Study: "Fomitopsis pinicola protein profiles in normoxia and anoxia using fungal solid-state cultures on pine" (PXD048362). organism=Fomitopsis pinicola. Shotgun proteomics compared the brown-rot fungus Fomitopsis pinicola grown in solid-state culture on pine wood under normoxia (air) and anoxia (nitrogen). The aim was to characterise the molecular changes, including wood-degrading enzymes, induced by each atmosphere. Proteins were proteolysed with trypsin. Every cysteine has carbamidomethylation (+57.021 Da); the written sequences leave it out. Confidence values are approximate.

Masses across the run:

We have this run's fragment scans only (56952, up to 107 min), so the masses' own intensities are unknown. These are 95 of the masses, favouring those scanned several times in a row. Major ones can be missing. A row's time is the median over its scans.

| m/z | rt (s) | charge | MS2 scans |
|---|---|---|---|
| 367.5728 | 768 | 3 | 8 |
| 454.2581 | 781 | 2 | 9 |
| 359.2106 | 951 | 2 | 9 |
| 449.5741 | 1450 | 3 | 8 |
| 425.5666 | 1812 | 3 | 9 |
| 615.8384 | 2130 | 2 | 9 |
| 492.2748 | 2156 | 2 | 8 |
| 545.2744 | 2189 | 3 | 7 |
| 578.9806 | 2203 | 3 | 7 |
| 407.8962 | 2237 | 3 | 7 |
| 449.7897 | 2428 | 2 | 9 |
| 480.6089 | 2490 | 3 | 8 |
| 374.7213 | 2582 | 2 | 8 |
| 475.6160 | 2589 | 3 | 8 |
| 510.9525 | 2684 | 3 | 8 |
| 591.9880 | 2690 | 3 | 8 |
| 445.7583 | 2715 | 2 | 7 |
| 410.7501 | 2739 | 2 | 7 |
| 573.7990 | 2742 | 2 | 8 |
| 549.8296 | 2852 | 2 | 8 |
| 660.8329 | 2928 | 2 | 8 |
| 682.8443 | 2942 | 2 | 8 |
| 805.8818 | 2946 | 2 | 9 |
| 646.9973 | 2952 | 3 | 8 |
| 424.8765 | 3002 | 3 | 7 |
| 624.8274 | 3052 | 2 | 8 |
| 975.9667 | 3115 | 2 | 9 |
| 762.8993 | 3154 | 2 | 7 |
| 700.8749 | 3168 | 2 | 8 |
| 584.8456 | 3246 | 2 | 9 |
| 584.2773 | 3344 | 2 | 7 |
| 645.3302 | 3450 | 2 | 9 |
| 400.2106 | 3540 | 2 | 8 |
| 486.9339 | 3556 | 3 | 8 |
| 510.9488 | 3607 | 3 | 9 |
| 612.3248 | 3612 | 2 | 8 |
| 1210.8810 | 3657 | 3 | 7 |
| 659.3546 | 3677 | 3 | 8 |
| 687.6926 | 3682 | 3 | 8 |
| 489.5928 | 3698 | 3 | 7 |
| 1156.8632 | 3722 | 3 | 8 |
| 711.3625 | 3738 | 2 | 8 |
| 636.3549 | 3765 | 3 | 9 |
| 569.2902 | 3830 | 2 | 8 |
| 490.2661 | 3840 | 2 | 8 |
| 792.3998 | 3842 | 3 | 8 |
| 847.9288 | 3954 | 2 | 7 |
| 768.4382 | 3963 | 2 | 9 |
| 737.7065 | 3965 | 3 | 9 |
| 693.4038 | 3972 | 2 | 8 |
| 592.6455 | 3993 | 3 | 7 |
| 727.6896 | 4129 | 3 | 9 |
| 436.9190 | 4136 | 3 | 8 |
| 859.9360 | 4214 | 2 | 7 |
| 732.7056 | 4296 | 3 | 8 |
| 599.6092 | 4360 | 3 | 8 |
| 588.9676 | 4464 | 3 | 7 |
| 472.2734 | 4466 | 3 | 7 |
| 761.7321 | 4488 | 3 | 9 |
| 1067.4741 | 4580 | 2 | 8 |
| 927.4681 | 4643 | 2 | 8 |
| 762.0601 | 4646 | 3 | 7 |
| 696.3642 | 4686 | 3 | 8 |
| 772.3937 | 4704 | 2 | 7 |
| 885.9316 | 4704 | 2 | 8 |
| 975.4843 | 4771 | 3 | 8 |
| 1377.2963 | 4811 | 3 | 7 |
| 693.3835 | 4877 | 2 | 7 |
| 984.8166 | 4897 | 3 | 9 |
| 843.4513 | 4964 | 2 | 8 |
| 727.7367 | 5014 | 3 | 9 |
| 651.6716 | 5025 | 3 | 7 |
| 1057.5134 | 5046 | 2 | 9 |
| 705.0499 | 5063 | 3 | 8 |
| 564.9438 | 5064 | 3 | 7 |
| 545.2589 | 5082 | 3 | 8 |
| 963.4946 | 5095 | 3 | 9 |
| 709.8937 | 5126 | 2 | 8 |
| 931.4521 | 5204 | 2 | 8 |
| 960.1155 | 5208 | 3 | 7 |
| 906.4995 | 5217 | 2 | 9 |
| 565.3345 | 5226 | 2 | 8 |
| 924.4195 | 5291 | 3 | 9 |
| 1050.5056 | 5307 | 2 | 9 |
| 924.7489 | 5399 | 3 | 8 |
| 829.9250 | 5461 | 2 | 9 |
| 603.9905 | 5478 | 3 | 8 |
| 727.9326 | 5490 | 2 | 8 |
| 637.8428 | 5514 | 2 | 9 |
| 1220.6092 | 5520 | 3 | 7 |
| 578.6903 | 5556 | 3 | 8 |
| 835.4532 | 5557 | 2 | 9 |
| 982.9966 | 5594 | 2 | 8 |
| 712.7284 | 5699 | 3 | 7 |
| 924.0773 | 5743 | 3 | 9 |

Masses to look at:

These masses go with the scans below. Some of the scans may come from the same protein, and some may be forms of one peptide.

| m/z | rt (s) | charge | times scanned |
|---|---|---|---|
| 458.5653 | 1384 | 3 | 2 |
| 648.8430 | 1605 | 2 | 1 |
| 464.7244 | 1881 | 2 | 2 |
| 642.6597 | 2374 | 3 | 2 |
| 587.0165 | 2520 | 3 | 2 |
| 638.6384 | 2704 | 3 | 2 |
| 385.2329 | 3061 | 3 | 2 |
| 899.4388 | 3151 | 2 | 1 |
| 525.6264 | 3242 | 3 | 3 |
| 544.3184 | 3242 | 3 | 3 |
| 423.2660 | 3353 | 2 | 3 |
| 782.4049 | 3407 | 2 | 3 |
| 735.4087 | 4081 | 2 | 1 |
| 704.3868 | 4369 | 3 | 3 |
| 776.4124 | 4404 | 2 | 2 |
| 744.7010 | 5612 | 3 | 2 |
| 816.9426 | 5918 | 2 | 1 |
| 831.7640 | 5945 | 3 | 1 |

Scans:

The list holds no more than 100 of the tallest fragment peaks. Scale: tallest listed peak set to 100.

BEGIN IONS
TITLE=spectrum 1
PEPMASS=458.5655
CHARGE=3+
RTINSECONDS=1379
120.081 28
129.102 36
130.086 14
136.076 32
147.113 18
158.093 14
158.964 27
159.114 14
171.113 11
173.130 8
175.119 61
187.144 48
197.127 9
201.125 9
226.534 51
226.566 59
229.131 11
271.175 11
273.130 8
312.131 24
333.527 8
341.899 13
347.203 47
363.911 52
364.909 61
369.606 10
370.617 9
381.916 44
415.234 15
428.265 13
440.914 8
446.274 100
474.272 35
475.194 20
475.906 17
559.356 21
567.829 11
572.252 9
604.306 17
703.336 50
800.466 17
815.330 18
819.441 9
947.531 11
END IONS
Matches:
* SSHYPNEIVTAR | 0.99
Fragment assignments: y1 175.119, y3 347.203, y4 446.274, y5 559.356, b3 312.131, b4 475.194, b5 572.252, b7 815.330, y1-NH3 158.093, y2-NH3 229.131, y4-H2O 428.265, y5-H2O^2 271.175, imm Y 136.076

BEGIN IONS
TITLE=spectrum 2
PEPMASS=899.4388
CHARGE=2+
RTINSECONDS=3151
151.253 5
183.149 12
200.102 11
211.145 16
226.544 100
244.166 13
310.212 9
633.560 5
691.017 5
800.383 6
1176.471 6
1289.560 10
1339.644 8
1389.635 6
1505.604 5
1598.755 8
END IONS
Matches:
* AQPIVICNEDDEGIPK | 0.90
Fragment assignments: y2 244.166, y10 1176.471, y11 1289.560, y14 1598.755, b2 200.102, internal PIV 310.212

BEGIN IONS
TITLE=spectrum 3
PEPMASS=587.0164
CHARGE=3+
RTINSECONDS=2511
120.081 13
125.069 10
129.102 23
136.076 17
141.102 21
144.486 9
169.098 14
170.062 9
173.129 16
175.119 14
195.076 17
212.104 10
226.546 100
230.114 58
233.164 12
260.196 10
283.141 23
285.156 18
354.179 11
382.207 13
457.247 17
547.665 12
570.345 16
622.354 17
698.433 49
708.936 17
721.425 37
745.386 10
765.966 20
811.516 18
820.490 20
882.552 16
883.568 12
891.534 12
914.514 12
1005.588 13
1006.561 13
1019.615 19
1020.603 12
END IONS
Matches:
* TQIINGLHALPGQIRK | 0.90
Fragment assignments: y6 698.433, y7 811.516, y8 882.552, y9 1019.615, y13^2 708.936, b2 230.114, y1-H2O 129.102, b2-H2O 212.104, internal ING 285.156
Likely co-fragmented peptide: APNAVVYAQLK/2 at m/z 587.34, with b2 169.098, y2 260.196, b3 283.141, b4 354.179, y5 622.354, y6 721.425, y7 820.490, y8 891.534

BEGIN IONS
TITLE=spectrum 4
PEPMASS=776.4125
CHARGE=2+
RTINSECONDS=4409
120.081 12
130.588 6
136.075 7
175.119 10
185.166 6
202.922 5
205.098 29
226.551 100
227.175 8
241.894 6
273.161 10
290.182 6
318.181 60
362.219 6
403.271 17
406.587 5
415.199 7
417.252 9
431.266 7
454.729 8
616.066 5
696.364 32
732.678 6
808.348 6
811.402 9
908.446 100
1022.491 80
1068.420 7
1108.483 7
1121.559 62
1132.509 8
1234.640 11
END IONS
Matches:
* FGLIVNPDASVTYR | 0.99
Fragment assignments: y1 175.119, y6 696.364, y7 811.402, y8 908.446, y8^2 454.729, y9 1022.491, y10 1121.559, y11 1234.640, b2 205.098, b3 318.181, b4 431.266, a3 290.182, a4 403.271, internal LI 227.175, imm F 120.081, imm Y 136.075

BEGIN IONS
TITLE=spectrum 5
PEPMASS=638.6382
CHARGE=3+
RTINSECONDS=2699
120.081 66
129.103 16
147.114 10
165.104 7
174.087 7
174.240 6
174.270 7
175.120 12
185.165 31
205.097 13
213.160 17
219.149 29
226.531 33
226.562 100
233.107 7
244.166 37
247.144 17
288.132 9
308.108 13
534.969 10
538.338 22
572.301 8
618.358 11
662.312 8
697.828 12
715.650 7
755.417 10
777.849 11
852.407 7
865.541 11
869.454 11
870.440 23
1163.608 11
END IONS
Matches:
* IVFCACGTSYHSAIATR | 0.90
Fragment assignments: y1 175.120, y6 618.358, y7 755.417, y12^2 662.312, y13^2 697.828, y14^2 777.849, b2 213.160, a2 185.165, imm F 120.081

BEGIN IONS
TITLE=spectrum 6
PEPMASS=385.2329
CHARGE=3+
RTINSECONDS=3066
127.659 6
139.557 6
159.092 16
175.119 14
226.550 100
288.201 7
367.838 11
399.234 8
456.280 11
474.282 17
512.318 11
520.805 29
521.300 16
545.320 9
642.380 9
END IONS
Matches:
* IERLPAWIR | 0.99
Fragment assignments: y1 175.119, y2 288.201, y3 474.282, y4 545.320, y5 642.380, y7^2 456.280, y8^2 520.805, b3 399.234, b4 512.318, imm W 159.092

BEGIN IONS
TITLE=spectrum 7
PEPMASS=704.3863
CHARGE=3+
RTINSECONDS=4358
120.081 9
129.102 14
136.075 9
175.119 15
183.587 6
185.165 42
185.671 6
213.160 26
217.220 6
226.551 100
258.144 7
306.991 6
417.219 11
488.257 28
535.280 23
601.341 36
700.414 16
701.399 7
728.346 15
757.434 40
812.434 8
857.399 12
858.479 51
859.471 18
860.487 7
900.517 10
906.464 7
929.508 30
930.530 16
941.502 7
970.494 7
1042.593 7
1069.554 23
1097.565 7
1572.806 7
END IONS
Matches:
* VLEGDKGLQELATGVLANQR | 0.99
Fragment assignments: y1 175.119, y3 417.219, y4 488.257, y5 601.341, y6 700.414, y7 757.434, y8 858.479, y9 929.508, y10 1042.593, b2 213.160, b10 1069.554, b10^2 535.280, a2 185.165, internal TGV 258.144

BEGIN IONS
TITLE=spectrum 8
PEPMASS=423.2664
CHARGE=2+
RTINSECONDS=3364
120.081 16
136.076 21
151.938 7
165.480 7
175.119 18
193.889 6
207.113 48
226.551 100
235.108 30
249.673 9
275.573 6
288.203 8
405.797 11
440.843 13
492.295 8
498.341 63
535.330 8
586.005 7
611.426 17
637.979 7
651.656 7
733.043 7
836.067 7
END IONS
Matches:
* AYLPIIR | 0.98
Fragment assignments: y1 175.119, y2 288.203, y4 498.341, y4^2 249.673, y5 611.426, b2 235.108, a2 207.113, imm Y 136.076

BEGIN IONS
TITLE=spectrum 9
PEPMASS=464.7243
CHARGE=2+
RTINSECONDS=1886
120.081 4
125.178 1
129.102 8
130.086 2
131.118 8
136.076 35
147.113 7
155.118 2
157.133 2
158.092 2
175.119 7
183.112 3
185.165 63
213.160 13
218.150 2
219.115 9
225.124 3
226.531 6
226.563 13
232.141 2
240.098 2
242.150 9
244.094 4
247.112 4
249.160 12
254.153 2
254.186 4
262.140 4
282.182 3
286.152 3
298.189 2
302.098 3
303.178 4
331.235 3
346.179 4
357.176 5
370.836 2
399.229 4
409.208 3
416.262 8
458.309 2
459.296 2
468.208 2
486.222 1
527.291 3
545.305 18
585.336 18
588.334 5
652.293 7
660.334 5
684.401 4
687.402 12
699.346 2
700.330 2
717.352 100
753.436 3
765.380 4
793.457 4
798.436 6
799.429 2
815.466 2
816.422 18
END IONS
Matches:
* YLNEFDK | 0.75
* other | 0.25
Fragment assignments: y1 147.113, y2 262.140, y3 409.208, y5 652.293, y6 765.380, y1-H2O 129.102, y1-NH3 130.086, a2 249.160, imm F 120.081, imm Y 136.076
Likely co-fragmented peptide: LVGDELAGR/2 at m/z 465.26, with y1 175.119, b2 213.160, y2 232.141, y3 303.178, y4 416.262, y5 545.305, y6 660.334, y7 717.352, y8 816.422

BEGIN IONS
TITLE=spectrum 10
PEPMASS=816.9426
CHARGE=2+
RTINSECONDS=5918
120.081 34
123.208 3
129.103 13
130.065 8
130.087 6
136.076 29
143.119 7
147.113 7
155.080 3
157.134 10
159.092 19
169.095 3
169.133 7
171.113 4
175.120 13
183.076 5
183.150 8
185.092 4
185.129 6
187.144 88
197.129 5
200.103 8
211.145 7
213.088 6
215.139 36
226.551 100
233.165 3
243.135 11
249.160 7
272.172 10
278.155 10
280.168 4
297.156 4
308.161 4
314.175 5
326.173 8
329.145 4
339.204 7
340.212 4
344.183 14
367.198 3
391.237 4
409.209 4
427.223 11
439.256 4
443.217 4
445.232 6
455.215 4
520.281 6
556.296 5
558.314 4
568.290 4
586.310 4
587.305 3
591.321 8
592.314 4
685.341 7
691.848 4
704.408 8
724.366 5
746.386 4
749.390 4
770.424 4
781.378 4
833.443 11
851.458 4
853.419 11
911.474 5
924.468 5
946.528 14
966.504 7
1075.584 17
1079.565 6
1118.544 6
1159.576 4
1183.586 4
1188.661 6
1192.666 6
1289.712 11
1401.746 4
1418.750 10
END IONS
Matches:
* TIETLEIELAEIMK | 0.99
Fragment assignments: y1 147.113, y2 278.155, y3 391.237, y4 520.281, y5 591.321, y6 704.408, y7 833.443, y8 946.528, y9 1075.584, y10 1188.661, y11 1289.712, y12 1418.750, b2 215.139, b3 344.183, b4 445.232, b5 558.314, y1-H2O 129.103, y1-NH3 130.087, y10-NH3^2 586.310, y12-NH3 1401.746, b2-H2O 197.129, b3-H2O 326.173, b4-H2O 427.223, b8-H2O 911.474, a2 187.144, internal ELA 314.175, internal ELAE 443.217

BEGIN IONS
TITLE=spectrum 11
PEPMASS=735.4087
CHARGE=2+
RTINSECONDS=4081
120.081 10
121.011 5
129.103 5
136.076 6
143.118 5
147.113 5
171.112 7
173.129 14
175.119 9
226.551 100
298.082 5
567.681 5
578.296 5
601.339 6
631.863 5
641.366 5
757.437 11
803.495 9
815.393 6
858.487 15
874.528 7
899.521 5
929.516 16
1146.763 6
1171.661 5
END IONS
Relative to scan 7, this peptide measures about 641.33 Da lighter. Recurring here: that scan's y1, y5, y7, y8 and y9.
Matches:
* GLQELATGVLANQR | 0.99
Fragment assignments: y1 175.119, y5 601.339, y7 757.437, y8 858.487, y9 929.516, y11 1171.661, b2 171.112, a2 143.118

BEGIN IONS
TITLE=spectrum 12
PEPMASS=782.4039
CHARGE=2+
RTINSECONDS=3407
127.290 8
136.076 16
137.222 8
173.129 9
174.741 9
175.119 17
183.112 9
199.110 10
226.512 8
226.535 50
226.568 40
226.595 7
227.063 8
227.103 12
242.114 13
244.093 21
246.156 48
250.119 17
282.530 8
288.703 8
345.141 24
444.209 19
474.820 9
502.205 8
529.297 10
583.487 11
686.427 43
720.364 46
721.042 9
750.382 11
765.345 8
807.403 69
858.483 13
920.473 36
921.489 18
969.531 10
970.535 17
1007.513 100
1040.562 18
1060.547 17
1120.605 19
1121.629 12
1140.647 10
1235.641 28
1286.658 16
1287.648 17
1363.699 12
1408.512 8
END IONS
Matches:
* VTQDLSISPVYDAR | 0.99
Fragment assignments: y1 175.119, y2 246.156, y6 720.364, y7 807.403, y8 920.473, y9 1007.513, y10 1120.605, y11 1235.641, y12 1363.699, b4 444.209, b10 1040.562, b2-H2O 183.112, a2 173.129, internal QD 244.093, internal TQD 345.141, imm Y 136.076

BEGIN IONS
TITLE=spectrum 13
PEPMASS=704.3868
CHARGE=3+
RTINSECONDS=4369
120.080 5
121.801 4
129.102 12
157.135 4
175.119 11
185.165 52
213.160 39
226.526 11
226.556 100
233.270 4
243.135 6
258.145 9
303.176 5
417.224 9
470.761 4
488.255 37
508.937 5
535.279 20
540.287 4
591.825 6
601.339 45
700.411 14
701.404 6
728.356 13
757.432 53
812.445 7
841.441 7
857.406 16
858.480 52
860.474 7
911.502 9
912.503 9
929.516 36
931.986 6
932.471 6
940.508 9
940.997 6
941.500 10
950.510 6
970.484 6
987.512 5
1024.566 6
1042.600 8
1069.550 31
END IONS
Same precursor as scan 7 and at about the same time. The peaks in common include that scan's y3, y4, y5, y6, y7, y8, y9 and y10.
Matches:
* VLEGDKGLQELATGVLANQR | 0.99
Fragment assignments: y1 175.119, y2 303.176, y3 417.224, y4 488.255, y5 601.339, y6 700.411, y7 757.432, y8 858.480, y9 929.516, y10 1042.600, b2 213.160, b8 812.445, b9 940.508, b9^2 470.761, b10 1069.550, b10^2 535.279, b11^2 591.825, y8-NH3 841.441, y9-H2O 911.502, y9-NH3 912.503, y18-H2O^2 940.997, a2 185.165, internal LE 243.135, internal TGV 258.145, y18-H2O^2+i 941.500

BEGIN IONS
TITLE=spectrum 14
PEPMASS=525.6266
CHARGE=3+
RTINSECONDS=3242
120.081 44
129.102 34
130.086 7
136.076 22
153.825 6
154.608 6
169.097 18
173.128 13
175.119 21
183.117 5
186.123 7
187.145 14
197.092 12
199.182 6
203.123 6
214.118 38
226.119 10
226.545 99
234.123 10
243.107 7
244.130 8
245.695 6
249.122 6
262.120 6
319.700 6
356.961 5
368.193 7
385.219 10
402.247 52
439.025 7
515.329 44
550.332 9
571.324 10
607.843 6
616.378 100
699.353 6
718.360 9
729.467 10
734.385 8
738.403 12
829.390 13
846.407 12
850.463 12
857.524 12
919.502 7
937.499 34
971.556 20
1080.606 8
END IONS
Matches:
* VNFDKNQITLGGLR | 0.99
Fragment assignments: y1 175.119, y4 402.247, y5 515.329, y6 616.378, y7 729.467, y8 857.524, y9 971.556, y10^2 550.332, y11^2 607.843, y13^2 738.403, b2 214.118, b6 718.360, b7 846.407, y4-NH3 385.219, b2-NH3 197.092, b7-NH3 829.390, a2 186.123, internal NF-CO 234.123, internal NQ 243.107, internal DK 244.130, internal NF 262.120, imm F 120.081

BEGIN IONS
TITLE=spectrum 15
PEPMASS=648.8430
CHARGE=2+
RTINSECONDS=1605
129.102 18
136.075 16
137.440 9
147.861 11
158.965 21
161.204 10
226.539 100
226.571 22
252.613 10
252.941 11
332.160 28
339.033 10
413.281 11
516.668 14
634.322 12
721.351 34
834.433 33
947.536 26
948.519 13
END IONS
Matches:
* YSVILSSDEKR | 0.90
Fragment assignments: y5 634.322, y6 721.351, y7 834.433, b3-H2O 332.160, imm Y 136.075

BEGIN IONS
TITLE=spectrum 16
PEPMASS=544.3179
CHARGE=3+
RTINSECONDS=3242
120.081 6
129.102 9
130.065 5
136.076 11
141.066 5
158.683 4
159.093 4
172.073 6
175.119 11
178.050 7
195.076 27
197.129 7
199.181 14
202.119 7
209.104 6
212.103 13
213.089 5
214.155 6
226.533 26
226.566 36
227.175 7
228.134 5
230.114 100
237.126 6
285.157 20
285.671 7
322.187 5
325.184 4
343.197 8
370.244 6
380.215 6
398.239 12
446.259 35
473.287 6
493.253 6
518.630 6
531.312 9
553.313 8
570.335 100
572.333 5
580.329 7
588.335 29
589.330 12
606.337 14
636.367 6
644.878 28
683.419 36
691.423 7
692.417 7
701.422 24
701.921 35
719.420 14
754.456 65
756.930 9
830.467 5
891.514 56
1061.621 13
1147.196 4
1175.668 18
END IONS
Relative to scan 3, this peptide measures about 128.10 Da lighter. Shared peaks include scan 3's b2. Shifted by that mass, divided by the ion's charge: that scan's y7 to 683.419 (y6 here), y8 to 754.456 (y7 here), y9 to 891.514 (y8 here), y13^2 to 644.878 (y12^2 here).
Matches:
* TQIINGLHALPGQIR | 0.99
Fragment assignments: y1 175.119, y4 473.287, y5^2 285.671, y6 683.419, y7 754.456, y8 891.514, y8^2 446.259, y11 1175.668, y11^2 588.335, y12^2 644.878, y13^2 701.422, b2 230.114, b3 343.197, b10 1061.621, b10^2 531.312, y5-NH3 553.313, y12-NH3^2 636.367, y14-NH3^2 756.930, b2-H2O 212.103, b2-NH3 213.089, b3-H2O 325.184, a2 202.119, internal NG 172.073, internal II-CO 199.181, internal HA 209.104, internal II 227.175, internal IN 228.134, internal ING 285.157, internal LHA 322.187, internal IING 398.239, y13^2+i 701.921

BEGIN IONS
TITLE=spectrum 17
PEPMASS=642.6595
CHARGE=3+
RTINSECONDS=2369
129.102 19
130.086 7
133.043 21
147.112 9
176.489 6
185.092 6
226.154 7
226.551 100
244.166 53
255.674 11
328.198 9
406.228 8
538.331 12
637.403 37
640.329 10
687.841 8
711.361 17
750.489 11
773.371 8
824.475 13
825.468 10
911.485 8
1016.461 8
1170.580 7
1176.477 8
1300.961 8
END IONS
Relative to scan 2, this peptide measures about 128.09 Da heavier. Recurring here: scan 2's y2 and y10. Moved by the same mass: that scan's b2 to 328.198 (b3 here).
Matches:
* KAQPIVICNEDDEGIPK | 0.99
Fragment assignments: y1 147.112, y2 244.166, y7 773.371, y9 1016.461, y10 1176.477, b3 328.198, b5 538.331, b6 637.403, b7 750.489, y1-H2O 129.102, y1-NH3 130.086, y2-H2O 226.154, y6-H2O 640.329, imm C(cam) 133.043

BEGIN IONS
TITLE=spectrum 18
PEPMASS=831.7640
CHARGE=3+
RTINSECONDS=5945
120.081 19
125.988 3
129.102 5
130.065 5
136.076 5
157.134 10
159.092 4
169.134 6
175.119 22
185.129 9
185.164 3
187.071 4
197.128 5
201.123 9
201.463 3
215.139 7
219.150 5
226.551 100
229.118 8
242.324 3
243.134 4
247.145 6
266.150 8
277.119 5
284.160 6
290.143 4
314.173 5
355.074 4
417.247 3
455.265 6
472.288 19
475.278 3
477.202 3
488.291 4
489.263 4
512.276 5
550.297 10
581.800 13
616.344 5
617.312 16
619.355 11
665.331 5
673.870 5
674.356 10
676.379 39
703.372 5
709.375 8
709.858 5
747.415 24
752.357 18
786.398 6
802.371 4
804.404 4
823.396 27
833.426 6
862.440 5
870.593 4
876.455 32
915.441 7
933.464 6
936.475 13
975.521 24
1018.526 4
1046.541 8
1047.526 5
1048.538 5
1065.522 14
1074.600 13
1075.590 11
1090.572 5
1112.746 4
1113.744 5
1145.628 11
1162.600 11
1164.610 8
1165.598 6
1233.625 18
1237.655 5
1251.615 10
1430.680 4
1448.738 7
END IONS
Matches:
* AIFEELTEIPVSVELASDFLDR | 0.99
Fragment assignments: y1 175.119, y2 290.143, y4 550.297, y5 665.331, y6 752.357, y7 823.396, y8 936.475, y9 1065.522, y10 1164.610, y11 1251.615, b2 185.129, b6 703.372, b7 804.404, b8 933.464, b9 1046.541, y9-H2O 1047.526, y11-H2O 1233.625, y11-H2O^2 617.312, b7-H2O 786.398, b8-H2O 915.441, a2 157.134, internal PVS-H2O 266.150, internal PVS 284.160, internal ELA 314.173, imm F 120.081, y9-H2O+i 1048.538

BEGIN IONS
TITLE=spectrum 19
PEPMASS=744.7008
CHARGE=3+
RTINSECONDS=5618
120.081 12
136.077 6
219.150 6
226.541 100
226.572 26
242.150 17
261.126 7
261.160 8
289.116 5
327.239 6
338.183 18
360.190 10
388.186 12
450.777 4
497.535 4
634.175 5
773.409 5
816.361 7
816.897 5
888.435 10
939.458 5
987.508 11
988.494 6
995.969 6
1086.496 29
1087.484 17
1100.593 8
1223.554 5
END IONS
Matches:
* AGLLFVFNFHPTNSFSDYR | 0.90
Fragment assignments: y2 338.183, y9 1086.496, y10 1223.554, y13^2 816.361, y16^2 995.969, b3 242.150, b14^2 773.409, b17-NH3^2 939.458, imm F 120.081, imm Y 136.077

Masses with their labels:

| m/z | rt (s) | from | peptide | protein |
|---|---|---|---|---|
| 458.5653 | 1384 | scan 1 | SSHYPNEIVTAR | glutamine--fructose-6-phosphate transaminase (isomerizing) (S8F1D6) |
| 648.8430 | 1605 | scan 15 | YSVILSSDEKR | 1,4-alpha-glucan-branching enzyme (S8F0M0) |
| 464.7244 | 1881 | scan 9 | YLNEFDK (uncertain) | 1,4-alpha-glucan-branching enzyme (S8F0M0), if the peptide is right |
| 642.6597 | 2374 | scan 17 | KAQPIVICNEDDEGIPK | glutamine--fructose-6-phosphate transaminase (isomerizing) (S8F1D6) |
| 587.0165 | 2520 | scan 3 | TQIINGLHALPGQIRK | glutamine--fructose-6-phosphate transaminase (isomerizing) (S8F1D6) |
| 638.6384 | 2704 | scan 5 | IVFCACGTSYHSAIATR | glutamine--fructose-6-phosphate transaminase (isomerizing) (S8F1D6) |
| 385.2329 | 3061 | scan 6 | IERLPAWIR | 1,4-alpha-glucan-branching enzyme (S8F0M0) |
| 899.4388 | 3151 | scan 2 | AQPIVICNEDDEGIPK | glutamine--fructose-6-phosphate transaminase (isomerizing) (S8F1D6) |
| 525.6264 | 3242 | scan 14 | VNFDKNQITLGGLR | glutamine--fructose-6-phosphate transaminase (isomerizing) (S8F1D6) |
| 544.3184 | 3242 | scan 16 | TQIINGLHALPGQIR | glutamine--fructose-6-phosphate transaminase (isomerizing) (S8F1D6) |
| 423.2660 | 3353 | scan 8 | AYLPIIR | glutamine--fructose-6-phosphate transaminase (isomerizing) (S8F1D6) |
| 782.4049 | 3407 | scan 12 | VTQDLSISPVYDAR | 1,4-alpha-glucan-branching enzyme (S8F0M0) |
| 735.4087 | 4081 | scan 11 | GLQELATGVLANQR | glutamine--fructose-6-phosphate transaminase (isomerizing) (S8F1D6) |
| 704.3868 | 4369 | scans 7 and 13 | VLEGDKGLQELATGVLANQR | glutamine--fructose-6-phosphate transaminase (isomerizing) (S8F1D6) |
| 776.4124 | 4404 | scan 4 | FGLIVNPDASVTYR | 1,4-alpha-glucan-branching enzyme (S8F0M0) |
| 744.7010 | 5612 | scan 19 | AGLLFVFNFHPTNSFSDYR | 1,4-alpha-glucan-branching enzyme (S8F0M0) |
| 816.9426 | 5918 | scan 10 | TIETLEIELAEIMK | glutamine--fructose-6-phosphate transaminase (isomerizing) (S8F1D6) |
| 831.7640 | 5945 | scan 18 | AIFEELTEIPVSVELASDFLDR | glutamine--fructose-6-phosphate transaminase (isomerizing) (S8F1D6) |

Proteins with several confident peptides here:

- Scans 1, 2, 3, 5, 7, 8, 10, 11, 13, 14, 16, 17 and 18: 12 peptides of glutamine--fructose-6-phosphate transaminase (isomerizing) (FOMPIDRAFT_1025697, S8F1D6, Fomitopsis schrenkii). These scans cover residues 183-194, 321-334, 360-380, 385-423, 520-555 and 630-646 of its 697 residues.
- Scans 4, 6, 12, 15 and 19: 5 peptides of 1,4-alpha-glucan-branching enzyme (FOMPIDRAFT_61895, S8F0M0, Fomitopsis schrenkii). These scans cover residues 56-69, 134-142, 144-157, 602-620 and 629-639 of its 681 residues. Scan 9 may belong here too.